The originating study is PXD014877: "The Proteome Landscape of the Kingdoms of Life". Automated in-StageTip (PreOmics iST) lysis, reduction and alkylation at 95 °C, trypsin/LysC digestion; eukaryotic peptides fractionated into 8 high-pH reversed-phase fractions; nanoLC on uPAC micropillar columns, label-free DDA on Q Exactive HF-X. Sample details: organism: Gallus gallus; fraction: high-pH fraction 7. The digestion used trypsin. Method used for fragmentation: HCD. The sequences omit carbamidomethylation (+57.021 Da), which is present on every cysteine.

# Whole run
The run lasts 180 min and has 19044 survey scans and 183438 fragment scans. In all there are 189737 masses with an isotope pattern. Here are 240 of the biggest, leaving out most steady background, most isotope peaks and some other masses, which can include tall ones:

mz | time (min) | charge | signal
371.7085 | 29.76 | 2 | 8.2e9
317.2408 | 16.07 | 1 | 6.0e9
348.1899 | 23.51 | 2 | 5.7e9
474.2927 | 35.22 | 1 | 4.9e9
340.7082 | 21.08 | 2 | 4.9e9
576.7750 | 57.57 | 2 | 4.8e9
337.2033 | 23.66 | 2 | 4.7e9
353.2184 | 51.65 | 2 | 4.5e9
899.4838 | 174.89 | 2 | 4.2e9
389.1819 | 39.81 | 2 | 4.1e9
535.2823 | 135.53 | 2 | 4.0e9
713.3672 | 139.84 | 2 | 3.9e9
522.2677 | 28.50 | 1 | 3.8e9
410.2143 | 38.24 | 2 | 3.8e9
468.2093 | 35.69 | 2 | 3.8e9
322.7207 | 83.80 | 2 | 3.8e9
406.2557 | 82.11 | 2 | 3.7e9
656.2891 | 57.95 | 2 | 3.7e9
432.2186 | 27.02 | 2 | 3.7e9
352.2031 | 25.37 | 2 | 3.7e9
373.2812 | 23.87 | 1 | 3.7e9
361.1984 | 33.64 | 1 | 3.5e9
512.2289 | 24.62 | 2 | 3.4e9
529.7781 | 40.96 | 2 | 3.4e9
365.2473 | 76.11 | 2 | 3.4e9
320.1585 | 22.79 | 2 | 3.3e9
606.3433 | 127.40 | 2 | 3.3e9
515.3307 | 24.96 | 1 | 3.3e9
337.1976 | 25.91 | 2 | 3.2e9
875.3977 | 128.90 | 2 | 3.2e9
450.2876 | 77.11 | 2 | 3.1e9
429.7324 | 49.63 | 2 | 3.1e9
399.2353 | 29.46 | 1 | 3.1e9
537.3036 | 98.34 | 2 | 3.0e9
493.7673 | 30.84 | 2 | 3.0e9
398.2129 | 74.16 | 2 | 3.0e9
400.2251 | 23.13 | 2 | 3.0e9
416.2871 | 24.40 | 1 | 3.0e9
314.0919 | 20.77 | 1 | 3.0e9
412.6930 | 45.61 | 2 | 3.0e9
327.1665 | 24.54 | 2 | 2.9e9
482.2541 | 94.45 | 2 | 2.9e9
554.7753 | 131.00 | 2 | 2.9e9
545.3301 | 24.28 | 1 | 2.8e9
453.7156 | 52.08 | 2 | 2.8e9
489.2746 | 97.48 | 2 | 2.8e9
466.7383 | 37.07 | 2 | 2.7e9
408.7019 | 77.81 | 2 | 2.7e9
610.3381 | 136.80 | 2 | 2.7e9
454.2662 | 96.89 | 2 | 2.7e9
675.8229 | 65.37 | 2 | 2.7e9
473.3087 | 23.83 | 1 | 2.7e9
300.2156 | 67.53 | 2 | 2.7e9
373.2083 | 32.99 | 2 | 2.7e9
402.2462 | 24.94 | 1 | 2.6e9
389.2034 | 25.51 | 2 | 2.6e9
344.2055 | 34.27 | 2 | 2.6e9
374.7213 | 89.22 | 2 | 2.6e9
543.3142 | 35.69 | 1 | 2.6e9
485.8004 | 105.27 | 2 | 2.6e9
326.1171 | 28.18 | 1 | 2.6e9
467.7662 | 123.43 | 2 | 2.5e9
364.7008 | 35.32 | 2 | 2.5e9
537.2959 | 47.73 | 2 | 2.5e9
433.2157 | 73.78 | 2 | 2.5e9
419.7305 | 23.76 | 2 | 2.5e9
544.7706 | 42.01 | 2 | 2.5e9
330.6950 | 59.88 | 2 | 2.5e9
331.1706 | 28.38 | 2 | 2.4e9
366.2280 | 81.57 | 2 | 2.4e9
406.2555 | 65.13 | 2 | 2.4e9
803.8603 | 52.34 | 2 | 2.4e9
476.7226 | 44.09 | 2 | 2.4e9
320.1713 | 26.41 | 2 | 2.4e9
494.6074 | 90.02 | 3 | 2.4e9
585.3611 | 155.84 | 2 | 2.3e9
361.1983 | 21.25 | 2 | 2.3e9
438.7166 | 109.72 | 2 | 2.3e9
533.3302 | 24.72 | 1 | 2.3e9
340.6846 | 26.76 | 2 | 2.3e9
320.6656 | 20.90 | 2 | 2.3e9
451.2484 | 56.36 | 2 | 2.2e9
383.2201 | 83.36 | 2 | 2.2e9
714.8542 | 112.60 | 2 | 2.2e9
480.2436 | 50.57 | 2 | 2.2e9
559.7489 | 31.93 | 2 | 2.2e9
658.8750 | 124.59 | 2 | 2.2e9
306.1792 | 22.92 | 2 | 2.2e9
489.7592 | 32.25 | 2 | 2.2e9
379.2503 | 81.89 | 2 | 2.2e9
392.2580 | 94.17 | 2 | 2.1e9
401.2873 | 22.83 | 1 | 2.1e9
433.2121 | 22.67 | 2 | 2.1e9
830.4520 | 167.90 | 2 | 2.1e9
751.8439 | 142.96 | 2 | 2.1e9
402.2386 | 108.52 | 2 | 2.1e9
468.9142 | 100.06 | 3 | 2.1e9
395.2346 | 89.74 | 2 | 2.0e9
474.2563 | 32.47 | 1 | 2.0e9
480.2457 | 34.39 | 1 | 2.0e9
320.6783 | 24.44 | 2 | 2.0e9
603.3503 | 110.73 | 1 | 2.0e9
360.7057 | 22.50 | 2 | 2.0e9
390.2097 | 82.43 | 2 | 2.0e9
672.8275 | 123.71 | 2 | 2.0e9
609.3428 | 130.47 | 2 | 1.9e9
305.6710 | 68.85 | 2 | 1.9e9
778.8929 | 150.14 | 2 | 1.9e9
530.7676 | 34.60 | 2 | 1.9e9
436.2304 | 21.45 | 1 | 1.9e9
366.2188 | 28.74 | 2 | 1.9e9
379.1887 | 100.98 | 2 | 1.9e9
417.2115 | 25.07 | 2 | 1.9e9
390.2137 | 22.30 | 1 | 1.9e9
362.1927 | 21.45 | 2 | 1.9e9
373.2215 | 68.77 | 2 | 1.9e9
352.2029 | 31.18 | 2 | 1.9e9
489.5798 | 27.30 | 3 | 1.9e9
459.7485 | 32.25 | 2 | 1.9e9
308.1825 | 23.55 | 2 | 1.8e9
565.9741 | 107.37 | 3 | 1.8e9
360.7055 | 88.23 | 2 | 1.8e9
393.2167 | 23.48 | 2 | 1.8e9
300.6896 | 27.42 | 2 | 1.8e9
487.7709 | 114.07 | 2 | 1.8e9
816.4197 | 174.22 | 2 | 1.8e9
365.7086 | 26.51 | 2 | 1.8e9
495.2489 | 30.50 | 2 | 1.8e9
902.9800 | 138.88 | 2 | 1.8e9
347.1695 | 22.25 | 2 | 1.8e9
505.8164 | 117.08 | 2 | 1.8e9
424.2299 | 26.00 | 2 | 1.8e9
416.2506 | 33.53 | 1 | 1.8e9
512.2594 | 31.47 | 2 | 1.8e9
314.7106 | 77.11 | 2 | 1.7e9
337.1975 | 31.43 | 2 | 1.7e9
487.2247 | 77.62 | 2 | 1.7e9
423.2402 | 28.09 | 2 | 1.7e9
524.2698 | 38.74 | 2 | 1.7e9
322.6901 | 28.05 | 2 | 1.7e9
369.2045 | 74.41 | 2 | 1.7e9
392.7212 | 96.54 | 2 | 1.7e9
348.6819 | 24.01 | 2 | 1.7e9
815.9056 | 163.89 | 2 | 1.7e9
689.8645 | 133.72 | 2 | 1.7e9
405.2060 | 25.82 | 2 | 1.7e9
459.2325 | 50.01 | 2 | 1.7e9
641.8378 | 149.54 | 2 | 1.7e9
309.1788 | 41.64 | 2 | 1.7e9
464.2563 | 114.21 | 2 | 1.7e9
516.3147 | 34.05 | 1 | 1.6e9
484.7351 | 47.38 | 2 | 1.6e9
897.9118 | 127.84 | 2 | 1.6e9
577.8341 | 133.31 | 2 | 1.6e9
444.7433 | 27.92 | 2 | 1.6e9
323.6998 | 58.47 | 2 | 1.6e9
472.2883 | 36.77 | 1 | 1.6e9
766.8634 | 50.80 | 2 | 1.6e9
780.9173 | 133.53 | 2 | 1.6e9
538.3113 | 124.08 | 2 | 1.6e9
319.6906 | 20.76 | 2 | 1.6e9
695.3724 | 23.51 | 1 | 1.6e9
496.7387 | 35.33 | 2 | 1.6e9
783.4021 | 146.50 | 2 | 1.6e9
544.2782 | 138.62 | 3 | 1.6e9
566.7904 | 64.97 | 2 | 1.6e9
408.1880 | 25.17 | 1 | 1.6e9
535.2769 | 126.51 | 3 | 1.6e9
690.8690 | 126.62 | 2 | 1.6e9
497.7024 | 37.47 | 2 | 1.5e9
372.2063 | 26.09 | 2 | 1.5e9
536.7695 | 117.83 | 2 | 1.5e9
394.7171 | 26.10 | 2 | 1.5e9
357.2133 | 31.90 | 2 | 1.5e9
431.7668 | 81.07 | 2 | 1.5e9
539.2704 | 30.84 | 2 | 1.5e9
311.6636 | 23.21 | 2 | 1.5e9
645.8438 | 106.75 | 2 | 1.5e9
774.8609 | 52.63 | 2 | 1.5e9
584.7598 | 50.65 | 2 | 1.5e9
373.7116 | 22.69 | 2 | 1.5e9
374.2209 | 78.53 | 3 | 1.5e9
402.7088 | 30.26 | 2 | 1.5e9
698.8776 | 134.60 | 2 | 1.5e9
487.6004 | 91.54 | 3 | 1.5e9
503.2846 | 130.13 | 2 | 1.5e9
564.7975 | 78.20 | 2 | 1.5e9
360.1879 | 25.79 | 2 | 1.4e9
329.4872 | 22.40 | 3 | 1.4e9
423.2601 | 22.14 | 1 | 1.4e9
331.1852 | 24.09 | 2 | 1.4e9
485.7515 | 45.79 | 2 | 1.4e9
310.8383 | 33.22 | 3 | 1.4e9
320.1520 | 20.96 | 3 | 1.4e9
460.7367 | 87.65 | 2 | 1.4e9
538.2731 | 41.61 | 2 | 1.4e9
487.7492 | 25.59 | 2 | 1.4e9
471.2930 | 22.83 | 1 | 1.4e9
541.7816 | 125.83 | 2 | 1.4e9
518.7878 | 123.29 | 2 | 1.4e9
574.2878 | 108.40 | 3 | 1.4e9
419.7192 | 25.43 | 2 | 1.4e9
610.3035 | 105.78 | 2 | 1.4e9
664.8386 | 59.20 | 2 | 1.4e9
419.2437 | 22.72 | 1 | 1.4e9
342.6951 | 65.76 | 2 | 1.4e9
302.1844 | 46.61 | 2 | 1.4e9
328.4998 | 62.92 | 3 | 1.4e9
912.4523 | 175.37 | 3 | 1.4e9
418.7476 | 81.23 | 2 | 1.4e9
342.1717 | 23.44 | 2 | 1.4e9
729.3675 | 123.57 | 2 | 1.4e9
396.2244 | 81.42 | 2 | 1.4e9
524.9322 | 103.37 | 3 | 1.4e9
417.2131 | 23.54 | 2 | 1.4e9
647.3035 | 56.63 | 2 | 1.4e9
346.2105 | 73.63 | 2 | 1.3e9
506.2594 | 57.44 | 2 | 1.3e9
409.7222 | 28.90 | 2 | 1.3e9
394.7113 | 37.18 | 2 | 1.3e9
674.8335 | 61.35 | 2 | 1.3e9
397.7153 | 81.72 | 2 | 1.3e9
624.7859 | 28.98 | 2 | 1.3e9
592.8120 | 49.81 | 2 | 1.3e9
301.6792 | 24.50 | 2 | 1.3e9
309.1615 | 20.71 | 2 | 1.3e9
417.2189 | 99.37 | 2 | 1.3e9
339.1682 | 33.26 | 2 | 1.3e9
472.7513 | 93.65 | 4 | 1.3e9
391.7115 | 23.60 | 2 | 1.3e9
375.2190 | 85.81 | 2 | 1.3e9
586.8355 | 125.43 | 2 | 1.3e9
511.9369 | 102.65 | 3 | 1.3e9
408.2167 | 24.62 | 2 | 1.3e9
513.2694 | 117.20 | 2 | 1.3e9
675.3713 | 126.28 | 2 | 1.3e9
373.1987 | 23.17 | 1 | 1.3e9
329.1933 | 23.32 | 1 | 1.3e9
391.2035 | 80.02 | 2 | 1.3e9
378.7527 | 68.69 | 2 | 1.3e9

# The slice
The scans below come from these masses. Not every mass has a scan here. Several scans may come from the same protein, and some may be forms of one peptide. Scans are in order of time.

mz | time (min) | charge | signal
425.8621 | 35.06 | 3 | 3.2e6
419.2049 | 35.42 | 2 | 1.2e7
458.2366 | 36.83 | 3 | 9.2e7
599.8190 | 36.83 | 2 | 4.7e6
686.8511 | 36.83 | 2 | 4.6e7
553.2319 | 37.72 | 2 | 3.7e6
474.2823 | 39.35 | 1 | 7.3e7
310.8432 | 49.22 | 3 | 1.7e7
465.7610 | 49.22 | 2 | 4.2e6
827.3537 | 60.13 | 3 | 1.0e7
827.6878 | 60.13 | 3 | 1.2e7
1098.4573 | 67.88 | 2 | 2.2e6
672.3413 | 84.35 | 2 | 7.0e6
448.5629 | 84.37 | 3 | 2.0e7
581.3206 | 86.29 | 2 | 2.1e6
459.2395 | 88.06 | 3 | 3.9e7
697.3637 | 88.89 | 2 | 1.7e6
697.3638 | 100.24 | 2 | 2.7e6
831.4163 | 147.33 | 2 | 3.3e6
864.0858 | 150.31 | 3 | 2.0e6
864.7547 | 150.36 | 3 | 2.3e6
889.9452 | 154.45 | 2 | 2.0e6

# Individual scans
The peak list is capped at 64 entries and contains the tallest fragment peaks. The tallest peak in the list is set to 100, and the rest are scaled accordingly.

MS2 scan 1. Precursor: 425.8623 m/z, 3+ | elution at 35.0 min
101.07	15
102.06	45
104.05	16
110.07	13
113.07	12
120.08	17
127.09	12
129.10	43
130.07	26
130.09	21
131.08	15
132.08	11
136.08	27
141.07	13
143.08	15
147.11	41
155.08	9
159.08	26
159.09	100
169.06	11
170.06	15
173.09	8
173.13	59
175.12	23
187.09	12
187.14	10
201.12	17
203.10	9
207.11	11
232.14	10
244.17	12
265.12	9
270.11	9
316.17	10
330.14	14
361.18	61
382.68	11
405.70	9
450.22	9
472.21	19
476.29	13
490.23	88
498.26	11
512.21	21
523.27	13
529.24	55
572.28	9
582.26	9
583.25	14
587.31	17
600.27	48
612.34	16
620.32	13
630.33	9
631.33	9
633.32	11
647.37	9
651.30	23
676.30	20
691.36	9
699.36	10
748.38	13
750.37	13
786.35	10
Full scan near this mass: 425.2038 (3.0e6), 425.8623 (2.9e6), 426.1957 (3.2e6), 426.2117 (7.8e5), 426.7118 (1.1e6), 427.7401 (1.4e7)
Ions assigned: 361.18: y3 +GRE, 490.23: y4 +E, 676.30: y5 +W, 529.24: b4, 265.12: b4++, 600.27: b5 +A, 786.35: b6 +W, 472.21: y4-H2O, 330.14: y5-NH3++, 512.21: b4-NH3, 582.26: b5-H2O, 583.25: b5-NH3, 101.07: a1, 572.28: a5, 102.06: imm. E, 159.09: imm. W
Match: QREDAWEGRE
Chance of being right: 80%

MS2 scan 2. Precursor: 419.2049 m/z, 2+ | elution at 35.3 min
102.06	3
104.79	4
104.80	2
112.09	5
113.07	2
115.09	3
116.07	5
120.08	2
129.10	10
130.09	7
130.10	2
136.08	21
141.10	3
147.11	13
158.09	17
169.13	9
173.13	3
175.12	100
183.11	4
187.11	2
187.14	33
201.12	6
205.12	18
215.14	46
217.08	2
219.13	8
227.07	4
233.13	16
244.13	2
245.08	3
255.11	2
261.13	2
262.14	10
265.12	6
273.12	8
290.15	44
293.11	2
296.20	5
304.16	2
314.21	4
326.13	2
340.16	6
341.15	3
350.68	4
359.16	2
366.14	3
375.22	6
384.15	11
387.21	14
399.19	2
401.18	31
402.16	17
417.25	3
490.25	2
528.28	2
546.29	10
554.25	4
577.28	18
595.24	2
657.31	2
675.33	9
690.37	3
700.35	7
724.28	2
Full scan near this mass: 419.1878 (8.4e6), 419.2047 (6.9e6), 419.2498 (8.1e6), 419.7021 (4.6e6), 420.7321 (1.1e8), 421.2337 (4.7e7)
Ions assigned: 147.11: y1 +K, 262.14: y2 +D, 375.22: y3 +I, 490.25: y4 +D, 577.28: y5 +S, 690.37: y6 +I, 261.13: b2 +M[Oxidation]I, 129.10: y1-H2O, 130.09: y1-NH3, 244.13: y2-H2O, 399.19: b4-CH4SO, 233.13: a2, 387.21: precursor-CH4SO++
Match: M[Oxidation]ISDIDK
Chance of being right: 80%

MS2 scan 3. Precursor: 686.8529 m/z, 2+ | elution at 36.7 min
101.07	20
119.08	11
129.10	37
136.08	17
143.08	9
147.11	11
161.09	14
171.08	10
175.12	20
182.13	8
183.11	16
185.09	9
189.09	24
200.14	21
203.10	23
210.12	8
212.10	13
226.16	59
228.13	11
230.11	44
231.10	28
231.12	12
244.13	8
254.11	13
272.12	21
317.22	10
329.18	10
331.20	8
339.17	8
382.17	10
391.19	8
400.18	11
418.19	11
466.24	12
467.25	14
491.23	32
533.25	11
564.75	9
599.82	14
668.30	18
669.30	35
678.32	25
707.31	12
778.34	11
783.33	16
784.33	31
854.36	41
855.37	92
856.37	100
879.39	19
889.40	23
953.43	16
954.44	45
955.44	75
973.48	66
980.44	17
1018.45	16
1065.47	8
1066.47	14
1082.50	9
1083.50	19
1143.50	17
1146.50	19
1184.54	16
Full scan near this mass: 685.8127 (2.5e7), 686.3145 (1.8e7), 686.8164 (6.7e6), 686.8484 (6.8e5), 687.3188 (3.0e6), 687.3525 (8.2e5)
Ions assigned: 147.11: y1 +K, 973.48: y8, 599.82: y10++ +PK, 272.12: b3 +SSP, 129.10: y1-H2O, 254.11: b3-H2O, 244.13: a3, 101.07: imm. Q
Match: SSPKPELTEEQK
Chance of being right: 90%
Probable co-eluting peptide: STTQVADSDYQR (2+), giving 175.12: y1, 189.09: b2, 418.19: b4, 466.24: y3, 668.30: y5, 783.33: y6, 854.36: y7, 953.43: y8

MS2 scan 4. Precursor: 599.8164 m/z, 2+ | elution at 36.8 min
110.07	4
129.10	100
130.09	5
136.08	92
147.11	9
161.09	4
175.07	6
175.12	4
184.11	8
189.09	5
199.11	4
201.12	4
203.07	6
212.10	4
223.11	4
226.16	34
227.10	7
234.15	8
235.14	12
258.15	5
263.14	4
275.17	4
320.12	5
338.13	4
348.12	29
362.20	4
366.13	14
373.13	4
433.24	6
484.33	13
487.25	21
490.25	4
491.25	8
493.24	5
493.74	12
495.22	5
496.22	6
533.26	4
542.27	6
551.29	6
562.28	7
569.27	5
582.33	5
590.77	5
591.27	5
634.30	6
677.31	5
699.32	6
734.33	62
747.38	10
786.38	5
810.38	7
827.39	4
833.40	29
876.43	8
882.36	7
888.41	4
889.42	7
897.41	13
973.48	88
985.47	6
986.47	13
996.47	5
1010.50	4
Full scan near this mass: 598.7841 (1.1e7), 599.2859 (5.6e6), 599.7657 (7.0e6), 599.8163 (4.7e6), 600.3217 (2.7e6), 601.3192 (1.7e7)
Ions assigned: 147.11: y1 +K, 275.17: y2 +Q, 533.26: y4 +EE, 634.30: y5 +T, 747.38: y6 +L, 876.43: y7 +E, 973.48: y8 +P, 487.25: y8++, 551.29: y9++ +K, 226.16: b2 +PK, 129.10: y1-H2O, 130.09: y1-NH3, 258.15: y2-NH3, 699.32: PELTEE internal
Match: PKPELTEEQK
Chance of being right: 99%

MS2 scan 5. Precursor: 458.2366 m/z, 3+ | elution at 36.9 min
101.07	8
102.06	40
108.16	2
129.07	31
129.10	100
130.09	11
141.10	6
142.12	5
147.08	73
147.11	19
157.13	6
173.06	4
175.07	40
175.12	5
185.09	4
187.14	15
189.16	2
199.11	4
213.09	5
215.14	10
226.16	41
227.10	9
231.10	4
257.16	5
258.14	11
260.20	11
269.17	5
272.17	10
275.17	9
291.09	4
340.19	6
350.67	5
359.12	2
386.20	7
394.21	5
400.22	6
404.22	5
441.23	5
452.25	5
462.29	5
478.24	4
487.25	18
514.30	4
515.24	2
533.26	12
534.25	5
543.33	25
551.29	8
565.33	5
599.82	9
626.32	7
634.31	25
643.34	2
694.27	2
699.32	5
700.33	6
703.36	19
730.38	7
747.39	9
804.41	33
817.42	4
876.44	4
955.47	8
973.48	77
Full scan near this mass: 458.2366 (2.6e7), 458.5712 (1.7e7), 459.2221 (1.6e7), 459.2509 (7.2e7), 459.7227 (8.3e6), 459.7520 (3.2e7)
The same neutral mass as scan 3, in a different charge state and at about the same time. Shared peaks include that scan's y1, y8 and y10++.
Ions assigned: 147.11: y1 +K, 275.17: y2 +Q, 404.22: y3 +E, 533.26: y4 +E, 634.31: y5 +T, 747.39: y6 +L, 876.44: y7 +E, 973.48: y8 +P, 487.25: y8++, 551.29: y9++ +K, 599.82: y10++ +P, 643.34: y11++ +S, 175.07: b2 +SS, 400.22: b4 +PK, 626.32: b6 +PE, 129.10: y1-H2O, 130.09: y1-NH3, 257.16: y2-H2O, 258.14: y2-NH3, 386.20: y3-H2O, 515.24: y4-H2O, 730.38: y6-NH3, 955.47: y8-H2O, 478.24: y8-H2O++, 147.08: a2, 185.09: SP internal, 187.14: LT-CO internal, 199.11: PE-CO internal, 213.09: TE-H2O internal, 215.14: LT internal, 226.16: PK internal, 227.10: PE internal, 231.10: TE internal, 340.19: PEL internal, 441.23: PELT internal, 452.25: PKPE internal, 565.33: PKPEL internal, 699.32: PELTEE internal, 101.07: imm. Q, 102.06: imm. E
Match: SSPKPELTEEQK
Chance of being right: 99%

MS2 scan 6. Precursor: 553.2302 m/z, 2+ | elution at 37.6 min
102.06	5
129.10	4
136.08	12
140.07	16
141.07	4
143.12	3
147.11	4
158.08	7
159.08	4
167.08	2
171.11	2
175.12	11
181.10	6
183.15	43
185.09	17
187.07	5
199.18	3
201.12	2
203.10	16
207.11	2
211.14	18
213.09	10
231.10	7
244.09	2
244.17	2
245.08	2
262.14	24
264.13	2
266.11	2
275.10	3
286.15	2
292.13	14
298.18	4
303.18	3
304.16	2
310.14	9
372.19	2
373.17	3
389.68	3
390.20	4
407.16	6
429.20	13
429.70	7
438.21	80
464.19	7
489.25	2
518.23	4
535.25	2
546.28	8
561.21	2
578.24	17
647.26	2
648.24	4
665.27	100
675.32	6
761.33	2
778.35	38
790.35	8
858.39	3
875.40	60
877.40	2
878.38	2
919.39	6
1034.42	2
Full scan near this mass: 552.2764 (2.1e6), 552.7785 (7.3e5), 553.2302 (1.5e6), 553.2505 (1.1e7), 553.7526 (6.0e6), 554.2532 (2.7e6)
Ions assigned: 175.12: y1 +R, 303.18: y2 +Q, 489.25: y3 +W, 546.28: y4 +G, 675.32: y5 +E, 790.35: y6 +D, 919.39: y7 +E, 1034.42: y8 +D, 187.07: b2 +AD, 286.15: y2-NH3, 159.08: a2, 102.06: imm. E
Match: ADEDEGWQR
Chance of being right: 90%

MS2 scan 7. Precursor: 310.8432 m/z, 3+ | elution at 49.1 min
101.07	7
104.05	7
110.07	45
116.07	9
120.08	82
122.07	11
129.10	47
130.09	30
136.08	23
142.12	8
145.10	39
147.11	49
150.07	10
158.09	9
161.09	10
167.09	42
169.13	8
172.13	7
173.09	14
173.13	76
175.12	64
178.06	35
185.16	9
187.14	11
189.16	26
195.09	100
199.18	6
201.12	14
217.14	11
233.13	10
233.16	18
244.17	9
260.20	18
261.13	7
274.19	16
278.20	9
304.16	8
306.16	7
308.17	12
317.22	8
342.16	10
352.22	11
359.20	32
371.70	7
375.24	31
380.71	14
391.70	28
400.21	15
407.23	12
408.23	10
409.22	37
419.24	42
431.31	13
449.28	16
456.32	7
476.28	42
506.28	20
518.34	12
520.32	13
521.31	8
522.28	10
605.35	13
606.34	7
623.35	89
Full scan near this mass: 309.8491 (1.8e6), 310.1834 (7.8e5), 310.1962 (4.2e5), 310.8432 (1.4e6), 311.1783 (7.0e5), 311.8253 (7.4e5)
Ions assigned: 175.12: y1 +R, 274.19: y2 +V, 375.24: y3 +T, 476.28: y4 +T, 623.35: y5 +F, 380.71: y6++ +H, 409.22: y7++ +G, 308.17: b3 +LGH, 158.09: y1-NH3, 605.35: y5-H2O, 371.70: y6-H2O++, 400.21: y7-H2O++, 342.16: GHF internal, 110.07: imm. H, 120.08: imm. F
Match: LGHFTTVR
Chance of being right: 99%

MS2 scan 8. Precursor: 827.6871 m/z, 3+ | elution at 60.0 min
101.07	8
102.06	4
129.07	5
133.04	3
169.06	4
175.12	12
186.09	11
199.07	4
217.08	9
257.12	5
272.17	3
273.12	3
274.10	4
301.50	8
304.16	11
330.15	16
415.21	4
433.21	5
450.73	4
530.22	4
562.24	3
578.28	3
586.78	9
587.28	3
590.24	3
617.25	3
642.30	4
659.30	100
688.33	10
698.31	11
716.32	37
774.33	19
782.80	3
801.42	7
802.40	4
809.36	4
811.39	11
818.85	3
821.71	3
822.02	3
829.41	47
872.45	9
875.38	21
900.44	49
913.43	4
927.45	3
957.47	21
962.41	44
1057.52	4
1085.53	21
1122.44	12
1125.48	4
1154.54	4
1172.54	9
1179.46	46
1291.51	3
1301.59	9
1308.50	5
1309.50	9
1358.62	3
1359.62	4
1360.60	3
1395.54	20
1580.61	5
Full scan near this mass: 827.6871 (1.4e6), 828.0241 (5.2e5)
Ions assigned: 175.12: y1 +R, 304.16: y2 +E, 433.21: y3 +E, 659.30: y5 +PE, 330.15: y5++, 774.33: y6 +D, 875.38: y7 +T, 962.41: y8 +S, 1122.44: y9 +C, 1179.46: y10 +G, 590.24: y10++, 1308.50: y11 +E, 1395.54: y12 +S, 1580.61: y14 +GQ, 530.22: b4, 617.25: b5 +S, 716.32: b6 +V, 829.41: b7 +L, 415.21: b7++, 900.44: b8 +A, 450.73: b8++, 957.47: b9 +G, 1085.53: b10 +Q, 1172.54: b11 +S, 586.78: b11++, 1301.59: b12 +E, 1358.62: b13 +G, 273.12: y4-NH3++, 698.31: b6-H2O, 811.39: b7-H2O, 1154.54: b11-H2O, 578.28: b11-NH3++, 642.30: b12-H2O++, 102.06: a1, 688.33: a6, 872.45: a8, 129.07: AG internal, 186.09: GQ internal, 199.07: ES-H2O internal, 217.08: ES internal, 257.12: AGQ internal, 274.10: SEG internal, 101.07: imm. Q, 133.04: imm. C(cam), 1309.50: y11 isotope, 1359.62: b13 isotope
Match: ERDESVLAGQSEGCSTDPEEER with an M+1 precursor
Chance of being right: 99%

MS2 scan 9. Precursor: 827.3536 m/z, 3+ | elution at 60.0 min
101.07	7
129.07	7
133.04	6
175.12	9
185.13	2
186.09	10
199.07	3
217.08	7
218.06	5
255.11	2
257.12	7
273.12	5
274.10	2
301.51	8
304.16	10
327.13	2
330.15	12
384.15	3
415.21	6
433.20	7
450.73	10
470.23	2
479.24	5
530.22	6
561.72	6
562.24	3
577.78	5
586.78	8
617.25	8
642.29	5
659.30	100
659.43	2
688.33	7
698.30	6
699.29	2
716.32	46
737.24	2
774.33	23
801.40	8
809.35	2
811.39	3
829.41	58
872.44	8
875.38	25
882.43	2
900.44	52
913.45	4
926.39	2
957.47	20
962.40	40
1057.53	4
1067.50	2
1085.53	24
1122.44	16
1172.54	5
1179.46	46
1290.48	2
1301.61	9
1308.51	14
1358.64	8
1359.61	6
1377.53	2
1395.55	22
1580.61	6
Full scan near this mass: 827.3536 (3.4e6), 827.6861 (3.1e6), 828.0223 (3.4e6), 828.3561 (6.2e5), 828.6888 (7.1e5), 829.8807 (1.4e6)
Ions assigned: 175.12: y1 +R, 304.16: y2 +E, 433.20: y3 +E, 659.30: y5 +PE, 330.15: y5++, 774.33: y6 +D, 875.38: y7 +T, 962.40: y8 +S, 1122.44: y9 +C, 561.72: y9++, 1179.46: y10 +G, 1308.51: y11 +E, 1395.55: y12 +S, 1580.61: y14 +GQ, 530.22: b4, 617.25: b5 +S, 716.32: b6 +V, 829.41: b7 +L, 415.21: b7++, 900.44: b8 +A, 450.73: b8++, 957.47: b9 +G, 479.24: b9++, 1085.53: b10 +Q, 1172.54: b11 +S, 586.78: b11++, 1301.61: b12 +E, 1358.64: b13 +G, 1290.48: y11-H2O, 1377.53: y12-H2O, 384.15: b3-NH3, 698.30: b6-H2O, 699.29: b6-NH3, 811.39: b7-H2O, 882.43: b8-H2O, 470.23: b9-H2O++, 1067.50: b10-H2O, 577.78: b11-H2O++, 642.29: b12-H2O++, 688.33: a6, 1057.53: a10, 129.07: AG internal, 185.13: LA internal, 186.09: GQ internal, 199.07: ES-H2O internal, 217.08: ES internal, 218.06: GC internal, 255.11: GQS-H2O internal, 257.12: AGQ internal, 273.12: GQS internal, 274.10: SEG internal, 101.07: imm. Q, 133.04: imm. C(cam)
Match: ERDESVLAGQSEGCSTDPEEER
Chance of being right: 99%

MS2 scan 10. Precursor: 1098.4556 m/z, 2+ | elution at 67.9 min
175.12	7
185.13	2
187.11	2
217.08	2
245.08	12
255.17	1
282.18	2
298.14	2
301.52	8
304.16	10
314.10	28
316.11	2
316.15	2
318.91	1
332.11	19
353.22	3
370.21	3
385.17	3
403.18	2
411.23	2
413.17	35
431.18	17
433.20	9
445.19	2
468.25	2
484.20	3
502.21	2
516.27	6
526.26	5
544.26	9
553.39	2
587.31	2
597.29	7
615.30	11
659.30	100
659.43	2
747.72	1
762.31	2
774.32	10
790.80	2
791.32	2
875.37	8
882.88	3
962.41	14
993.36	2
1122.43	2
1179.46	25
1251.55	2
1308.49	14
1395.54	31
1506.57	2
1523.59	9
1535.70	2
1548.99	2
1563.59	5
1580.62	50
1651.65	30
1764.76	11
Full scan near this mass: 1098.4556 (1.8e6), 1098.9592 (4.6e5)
Ions assigned: 175.12: y1 +R, 304.16: y2 +E, 433.20: y3 +E, 659.30: y5 +PE, 774.32: y6 +D, 875.37: y7 +T, 962.41: y8 +S, 1122.43: y9 +C, 1179.46: y10 +G, 1308.49: y11 +E, 1395.54: y12 +S, 1523.59: y13 +Q, 762.31: y13++, 1580.62: y14 +G, 790.80: y14++, 1651.65: y15 +A, 1764.76: y16 +L, 882.88: y16++, 245.08: b2 +DE, 332.11: b3 +S, 431.18: b4 +V, 544.26: b5 +L, 615.30: b6 +A, 1506.57: y13-NH3, 1563.59: y14-NH3, 314.10: b3-H2O, 413.17: b4-H2O, 526.26: b5-H2O, 597.29: b6-H2O, 217.08: a2, 403.18: a4, 516.27: a5, 587.31: a6, 185.13: LA internal, 187.11: SV internal, 298.14: ESV-H2O internal, 316.15: ESV internal, 370.21: LAGQ internal
Match: DESVLAGQSEGCSTDPEEER with an M+1 precursor
Chance of being right: 99%

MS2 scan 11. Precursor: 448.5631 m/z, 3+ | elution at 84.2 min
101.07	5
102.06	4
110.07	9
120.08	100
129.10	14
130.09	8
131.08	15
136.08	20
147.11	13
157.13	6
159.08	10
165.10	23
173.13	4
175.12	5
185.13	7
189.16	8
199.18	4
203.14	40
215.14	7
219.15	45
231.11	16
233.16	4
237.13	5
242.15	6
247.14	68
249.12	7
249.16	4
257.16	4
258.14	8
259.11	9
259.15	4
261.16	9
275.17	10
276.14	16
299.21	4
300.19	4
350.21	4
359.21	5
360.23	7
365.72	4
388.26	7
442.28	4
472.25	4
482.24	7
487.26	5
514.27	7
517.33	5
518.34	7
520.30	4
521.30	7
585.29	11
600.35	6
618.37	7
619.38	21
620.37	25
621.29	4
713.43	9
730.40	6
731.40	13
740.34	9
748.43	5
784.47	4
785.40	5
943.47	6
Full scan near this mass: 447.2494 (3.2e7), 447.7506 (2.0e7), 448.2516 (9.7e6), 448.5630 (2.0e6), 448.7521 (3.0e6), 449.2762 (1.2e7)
Ions assigned: 175.12: y1 +R, 514.27: y4 +AHM, 585.29: y5 +A, 785.40: y7 +SI, 943.47: y9 +SA, 472.25: y9++, 159.08: b2 +SA, 131.08: a2, 102.06: imm. E, 110.07: imm. H
Match: SAEISASIAAHMR
Chance of being right: 90%

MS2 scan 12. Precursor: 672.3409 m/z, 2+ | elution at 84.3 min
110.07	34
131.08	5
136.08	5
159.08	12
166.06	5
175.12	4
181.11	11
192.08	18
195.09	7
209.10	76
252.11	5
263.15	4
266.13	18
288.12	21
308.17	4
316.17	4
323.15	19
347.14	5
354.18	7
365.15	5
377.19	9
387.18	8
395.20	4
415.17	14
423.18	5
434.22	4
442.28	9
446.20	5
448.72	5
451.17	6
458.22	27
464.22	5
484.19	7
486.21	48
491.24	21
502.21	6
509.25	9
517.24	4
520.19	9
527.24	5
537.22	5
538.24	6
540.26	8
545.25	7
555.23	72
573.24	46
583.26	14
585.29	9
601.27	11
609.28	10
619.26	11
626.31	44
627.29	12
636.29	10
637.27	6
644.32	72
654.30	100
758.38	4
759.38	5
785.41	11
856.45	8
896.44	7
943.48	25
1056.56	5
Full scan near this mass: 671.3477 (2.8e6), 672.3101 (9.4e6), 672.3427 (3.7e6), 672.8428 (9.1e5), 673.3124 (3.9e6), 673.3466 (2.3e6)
Same neutral mass as scan 11, in a different charge state and at about the same time. The peaks in common include scan 11's b2, y1, y5, y7 and y9.
Ions assigned: 175.12: y1 +R, 585.29: y5, 785.41: y7 +SI, 856.45: y8 +A, 943.48: y9 +S, 1056.56: y10 +I, 159.08: b2 +SA, 288.12: b3 +E, 759.38: b8, 131.08: a2, 110.07: imm. H
Match: SAEISASIAAHMR
Chance of being right: 90%

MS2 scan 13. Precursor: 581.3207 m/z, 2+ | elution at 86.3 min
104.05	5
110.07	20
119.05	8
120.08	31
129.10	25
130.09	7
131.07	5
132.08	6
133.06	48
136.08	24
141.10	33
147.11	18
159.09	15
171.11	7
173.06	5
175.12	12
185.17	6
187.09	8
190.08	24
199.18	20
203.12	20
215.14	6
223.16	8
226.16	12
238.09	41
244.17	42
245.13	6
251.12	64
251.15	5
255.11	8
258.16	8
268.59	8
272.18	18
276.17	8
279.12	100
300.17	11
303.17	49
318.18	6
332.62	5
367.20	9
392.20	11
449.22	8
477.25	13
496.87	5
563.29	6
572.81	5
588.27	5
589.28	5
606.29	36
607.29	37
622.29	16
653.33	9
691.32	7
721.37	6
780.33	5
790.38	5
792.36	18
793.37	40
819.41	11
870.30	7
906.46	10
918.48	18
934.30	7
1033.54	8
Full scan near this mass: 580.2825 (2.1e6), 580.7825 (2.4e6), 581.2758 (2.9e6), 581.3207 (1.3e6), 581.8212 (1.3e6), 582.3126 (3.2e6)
Ions assigned: 147.11: y1 +K, 244.17: y2 +P, 1033.54: y9, 226.16: b2 +KP, 819.41: b7, 918.48: b8 +V, 129.10: y1-H2O, 130.09: y1-NH3, 572.81: precursor-NH3++, 104.05: imm. M, 136.08: imm. Y
Match: KPDMALYVPK
Chance of being right: 70%

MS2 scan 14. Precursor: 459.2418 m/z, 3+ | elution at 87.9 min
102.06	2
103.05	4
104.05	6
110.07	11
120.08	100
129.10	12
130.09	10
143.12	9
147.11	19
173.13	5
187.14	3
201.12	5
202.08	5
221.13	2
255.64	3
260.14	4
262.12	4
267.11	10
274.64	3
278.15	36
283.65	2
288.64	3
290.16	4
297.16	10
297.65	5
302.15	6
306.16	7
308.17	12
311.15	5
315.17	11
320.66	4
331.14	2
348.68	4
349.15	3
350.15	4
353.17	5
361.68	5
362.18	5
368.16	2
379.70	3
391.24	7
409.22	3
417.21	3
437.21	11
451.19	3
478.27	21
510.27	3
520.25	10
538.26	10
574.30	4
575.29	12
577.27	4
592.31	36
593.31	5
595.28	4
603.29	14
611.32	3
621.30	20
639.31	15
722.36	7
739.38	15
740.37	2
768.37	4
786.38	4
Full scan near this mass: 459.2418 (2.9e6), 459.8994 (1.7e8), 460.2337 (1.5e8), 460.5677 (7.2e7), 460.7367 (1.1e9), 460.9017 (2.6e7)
Ions assigned: none
Match: no confident match

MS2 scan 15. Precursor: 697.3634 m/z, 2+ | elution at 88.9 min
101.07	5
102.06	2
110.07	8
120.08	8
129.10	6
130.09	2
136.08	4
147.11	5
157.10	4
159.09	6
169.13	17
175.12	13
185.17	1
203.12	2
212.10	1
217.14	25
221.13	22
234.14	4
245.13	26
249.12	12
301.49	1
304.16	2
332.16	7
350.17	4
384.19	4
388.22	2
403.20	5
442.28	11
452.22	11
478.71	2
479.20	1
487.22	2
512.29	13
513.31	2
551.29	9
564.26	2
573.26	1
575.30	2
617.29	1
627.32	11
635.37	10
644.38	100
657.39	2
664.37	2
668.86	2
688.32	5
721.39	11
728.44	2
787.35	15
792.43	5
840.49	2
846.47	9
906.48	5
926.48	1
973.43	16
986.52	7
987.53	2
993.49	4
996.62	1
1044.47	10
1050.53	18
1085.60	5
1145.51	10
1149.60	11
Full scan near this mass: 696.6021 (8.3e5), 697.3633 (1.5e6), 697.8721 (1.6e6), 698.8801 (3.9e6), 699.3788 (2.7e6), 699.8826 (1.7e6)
Ions assigned: 147.11: y1 +K, 452.22: y4 +GM[Oxidation]T, 551.29: y5 +V, 664.37: y6 +I, 721.39: y7 +G, 792.43: y8 +A, 906.48: y9 +N, 993.49: y10 +S, 1050.53: y11 +G, 1149.60: y12 +V, 575.30: y12++, 245.13: b2 +LM, 129.10: y1-H2O, 130.09: y1-NH3, 388.22: y4-CH4SO, 657.39: y7-CH4SO, 1085.60: y12-CH4SO, 217.14: a2
Match: LMVGSNAGIVGM[Oxidation]TK
Chance of being right: 99%

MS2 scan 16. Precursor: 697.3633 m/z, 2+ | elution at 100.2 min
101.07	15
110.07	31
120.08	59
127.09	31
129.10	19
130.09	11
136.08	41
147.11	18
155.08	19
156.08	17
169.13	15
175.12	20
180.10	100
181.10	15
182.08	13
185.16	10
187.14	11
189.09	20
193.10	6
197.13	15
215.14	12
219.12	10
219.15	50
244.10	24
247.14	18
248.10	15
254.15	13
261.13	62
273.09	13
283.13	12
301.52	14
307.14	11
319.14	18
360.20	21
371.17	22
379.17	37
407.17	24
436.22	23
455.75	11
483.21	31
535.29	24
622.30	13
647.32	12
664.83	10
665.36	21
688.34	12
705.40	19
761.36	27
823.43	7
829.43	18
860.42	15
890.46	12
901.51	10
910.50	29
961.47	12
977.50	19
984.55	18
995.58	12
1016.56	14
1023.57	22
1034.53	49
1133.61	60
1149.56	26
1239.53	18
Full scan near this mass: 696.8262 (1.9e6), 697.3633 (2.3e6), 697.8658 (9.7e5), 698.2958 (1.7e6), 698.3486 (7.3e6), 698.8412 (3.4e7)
Ions assigned: 147.11: y1 +K, 436.22: y4 +GMT, 535.29: y5 +V, 705.40: y7 +GI, 977.50: y10 +SNA, 1034.53: y11 +G, 1133.61: y12 +V, 261.13: b2 +LM[Oxidation], 360.20: b3 +V, 129.10: y1-H2O, 130.09: y1-NH3, 197.13: b2-CH4SO
Match: LM[Oxidation]VGSNAGIVGMTK
Chance of being right: 99%

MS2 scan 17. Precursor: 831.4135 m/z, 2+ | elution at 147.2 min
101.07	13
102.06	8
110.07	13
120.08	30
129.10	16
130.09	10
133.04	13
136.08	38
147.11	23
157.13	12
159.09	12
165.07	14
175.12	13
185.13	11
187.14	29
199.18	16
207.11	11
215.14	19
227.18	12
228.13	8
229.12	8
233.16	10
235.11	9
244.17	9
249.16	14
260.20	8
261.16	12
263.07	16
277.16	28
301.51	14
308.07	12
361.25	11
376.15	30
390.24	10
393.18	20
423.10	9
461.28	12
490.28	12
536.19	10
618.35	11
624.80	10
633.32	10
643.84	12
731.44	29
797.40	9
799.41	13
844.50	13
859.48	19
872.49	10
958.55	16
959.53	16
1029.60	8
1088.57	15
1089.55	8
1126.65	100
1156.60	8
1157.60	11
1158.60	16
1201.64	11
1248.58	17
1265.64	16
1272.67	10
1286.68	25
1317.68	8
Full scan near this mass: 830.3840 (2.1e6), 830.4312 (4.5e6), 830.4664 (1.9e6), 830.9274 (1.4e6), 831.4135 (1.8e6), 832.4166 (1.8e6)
Ions assigned: 147.11: y1 +K, 260.20: y2 +L, 361.25: y3 +T, 490.28: y4 +E, 618.35: y5 +Q, 731.44: y6 +L, 958.55: y8 +NI, 1029.60: y9 +A, 1126.65: y10 +P, 1286.68: y11 +C, 643.84: y11++, 229.12: b2 +ID, 376.15: b3 +M[Oxidation], 536.19: b4 +C, 129.10: y1-H2O, 130.09: y1-NH3, 799.41: precursor-CH4SO++, 423.10: DM[Oxidation]C internal, 101.07: imm. Q, 102.06: imm. E, 133.04: imm. C(cam)
Match: IDM[Oxidation]CPANILQETLK
Chance of being right: 99%

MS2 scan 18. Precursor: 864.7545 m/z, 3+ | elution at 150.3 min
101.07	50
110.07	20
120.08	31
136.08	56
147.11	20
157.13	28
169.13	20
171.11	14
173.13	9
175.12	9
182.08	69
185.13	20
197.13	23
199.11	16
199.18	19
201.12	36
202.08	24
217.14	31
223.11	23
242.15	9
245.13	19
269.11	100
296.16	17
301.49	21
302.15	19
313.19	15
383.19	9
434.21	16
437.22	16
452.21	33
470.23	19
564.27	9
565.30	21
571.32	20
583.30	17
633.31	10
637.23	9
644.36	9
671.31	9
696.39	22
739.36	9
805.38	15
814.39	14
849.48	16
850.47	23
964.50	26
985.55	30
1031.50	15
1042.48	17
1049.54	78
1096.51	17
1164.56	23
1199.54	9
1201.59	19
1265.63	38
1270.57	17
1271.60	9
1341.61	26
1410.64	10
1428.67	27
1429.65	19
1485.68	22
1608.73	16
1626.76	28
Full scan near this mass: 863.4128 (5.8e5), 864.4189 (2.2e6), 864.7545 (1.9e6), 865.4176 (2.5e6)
Ions assigned: 182.08: y1 +Y, 269.11: y2 +S, 964.50: y9, 202.08: b2 +SN, 1199.54: b12, 1270.57: b13 +A, 1341.61: b14 +A, 671.31: b14++, 1428.67: b15 +S, 1626.76: b17 +PT, 1410.64: b15-H2O, 1608.73: b17-H2O, 805.38: b17-NH3++, 1096.51: b23-NH3++, 242.15: GLA internal, 296.16: PTP internal, 313.19: GLAA internal, 383.19: SPTP internal, 470.23: PPTSS internal, 583.30: PPTSSI internal, 110.07: imm. H, 136.08: imm. Y
Match: SNSSGNLHMTGLAASPTPPTSSIISY with an M+2 precursor
Chance of being right: 90%

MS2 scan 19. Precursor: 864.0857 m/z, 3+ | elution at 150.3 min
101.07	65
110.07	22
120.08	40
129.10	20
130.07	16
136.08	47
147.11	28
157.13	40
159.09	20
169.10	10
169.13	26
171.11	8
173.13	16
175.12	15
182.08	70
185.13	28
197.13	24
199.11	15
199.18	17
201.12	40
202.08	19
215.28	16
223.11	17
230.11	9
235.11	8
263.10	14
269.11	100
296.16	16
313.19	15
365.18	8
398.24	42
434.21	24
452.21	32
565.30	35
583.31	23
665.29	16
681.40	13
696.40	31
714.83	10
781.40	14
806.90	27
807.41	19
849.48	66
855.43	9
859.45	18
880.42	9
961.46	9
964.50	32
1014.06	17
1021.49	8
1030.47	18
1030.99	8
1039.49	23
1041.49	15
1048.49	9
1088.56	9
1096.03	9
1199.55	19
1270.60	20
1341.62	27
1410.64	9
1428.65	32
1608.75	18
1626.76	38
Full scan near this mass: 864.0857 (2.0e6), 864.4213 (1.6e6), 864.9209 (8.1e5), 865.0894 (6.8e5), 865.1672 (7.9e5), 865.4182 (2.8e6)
Ions assigned: 182.08: y1 +Y, 269.11: y2 +S, 964.50: y9, 202.08: b2 +SN, 1199.55: b12, 1270.60: b13 +A, 1341.62: b14 +A, 1428.65: b15 +S, 714.83: b15++, 1626.76: b17 +PT, 961.46: b20++ +PPT, 1048.49: b22++ +SS, 1410.64: b15-H2O, 1608.75: b17-H2O, 1039.49: b22-H2O++, 1096.03: b23-H2O++, 230.11: AAS internal, 296.16: PTP internal, 313.19: GLAA internal, 583.31: PPTSSI internal, 110.07: imm. H, 136.08: imm. Y
Match: SNSSGNLHMTGLAASPTPPTSSIISY
Chance of being right: 90%

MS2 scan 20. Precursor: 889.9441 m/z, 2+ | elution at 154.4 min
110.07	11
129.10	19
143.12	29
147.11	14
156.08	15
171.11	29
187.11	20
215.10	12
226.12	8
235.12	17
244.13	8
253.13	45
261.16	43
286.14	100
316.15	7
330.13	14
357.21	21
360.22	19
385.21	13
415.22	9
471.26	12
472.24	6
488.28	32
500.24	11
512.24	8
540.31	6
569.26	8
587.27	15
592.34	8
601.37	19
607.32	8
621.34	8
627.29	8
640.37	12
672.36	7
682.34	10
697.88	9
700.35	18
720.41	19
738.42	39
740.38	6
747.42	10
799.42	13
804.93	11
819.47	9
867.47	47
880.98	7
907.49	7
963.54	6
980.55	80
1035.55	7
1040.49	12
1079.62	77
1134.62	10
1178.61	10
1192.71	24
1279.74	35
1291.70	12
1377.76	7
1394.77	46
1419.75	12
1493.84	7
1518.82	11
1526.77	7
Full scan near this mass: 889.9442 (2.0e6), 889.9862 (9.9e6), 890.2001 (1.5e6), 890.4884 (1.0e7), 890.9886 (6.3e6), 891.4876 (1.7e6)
Ions assigned: 156.08: y1 +H, 253.13: y2 +P, 627.29: b5, 740.38: b6 +L, 1040.49: b9 +AND, 569.26: b10++ +P, 1526.77: b13 +YLL, 235.12: y2-H2O, 700.35: y12-H2O++, 512.24: b9-NH3++, 110.07: imm. H
Match: FDVHQLANDPYLLPH
Chance of being right: 55%

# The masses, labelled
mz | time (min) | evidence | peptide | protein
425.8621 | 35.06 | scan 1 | QREDAWEGRE (uncertain) | R3HCC1L, if the peptide is right
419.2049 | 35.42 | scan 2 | M[Oxidation]ISDIDK (uncertain) | CETN2, if the peptide is right
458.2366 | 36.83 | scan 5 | SSPKPELTEEQK | CETN2
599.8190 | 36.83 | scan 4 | PKPELTEEQK | CETN2 (or a close relative)
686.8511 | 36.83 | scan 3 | SSPKPELTEEQK | CETN2
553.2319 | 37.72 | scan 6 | ADEDEGWQR | R3HCC1L
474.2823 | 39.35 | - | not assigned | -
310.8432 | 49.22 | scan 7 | LGHFTTVR | TLK1 (or a close relative)
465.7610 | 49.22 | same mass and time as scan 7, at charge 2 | LGHFTTVR | TLK1 (or a close relative)
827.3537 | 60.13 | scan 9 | ERDESVLAGQSEGCSTDPEEER | R3HCC1L
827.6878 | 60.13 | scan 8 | ERDESVLAGQSEGCSTDPEEER with an M+1 precursor | R3HCC1L
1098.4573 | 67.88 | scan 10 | DESVLAGQSEGCSTDPEEER with an M+1 precursor | R3HCC1L
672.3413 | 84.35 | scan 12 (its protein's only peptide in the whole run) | SAEISASIAAHMR | Synthesis of cytochrome C oxidase 1 (A0A1D5PWK8) (rests on one peptide)
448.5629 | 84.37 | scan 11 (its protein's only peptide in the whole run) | SAEISASIAAHMR | Synthesis of cytochrome C oxidase 1 (A0A1D5PWK8) (rests on one peptide)
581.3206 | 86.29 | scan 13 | KPDMALYVPK (uncertain) | R3HCC1L, if the peptide is right
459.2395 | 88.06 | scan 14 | not assigned | -
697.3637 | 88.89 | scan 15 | LMVGSNAGIVGM[Oxidation]TK | GTPBP1
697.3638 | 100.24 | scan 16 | LM[Oxidation]VGSNAGIVGMTK | GTPBP1
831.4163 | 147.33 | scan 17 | IDM[Oxidation]CPANILQETLK | GTPBP1
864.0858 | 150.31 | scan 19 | SNSSGNLHMTGLAASPTPPTSSIISY | TLK1
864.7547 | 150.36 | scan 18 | SNSSGNLHMTGLAASPTPPTSSIISY with an M+2 precursor | TLK1
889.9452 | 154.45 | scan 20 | FDVHQLANDPYLLPH (uncertain) | TLK1, if the peptide is right

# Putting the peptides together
- Scans 3, 4 and 5: 2 peptides of Centrin 2 (CETN2, F1NM71). These scans cover residues 19-30 of its 172 residues. 1 of the peptides could also come from a close relative. Scan 2 may belong here too.
- Scans 6, 8, 9 and 10: 3 peptides of R3H domain and coiled-coil containing 1 like (R3HCC1L, A0A8V0Z314). These scans cover residues 271-292 and 423-431 of its 665 residues. Scans 1 and 13 may belong here too.
- Scans 7, 18 and 19: 2 peptides of non-specific serine/threonine protein kinase (TLK1, A0A8V0ZLU3). These scans cover residues 298-305 and 739-764 of its 764 residues. 1 of the peptides could also come from a close relative. Scan 20 may belong here too.
- Scans 15, 16 and 17: 2 peptides of GTP-binding protein 1 (GTPBP1, O00178, Homo sapiens). These scans cover residues 277-290 and 310-323 of its 669 residues.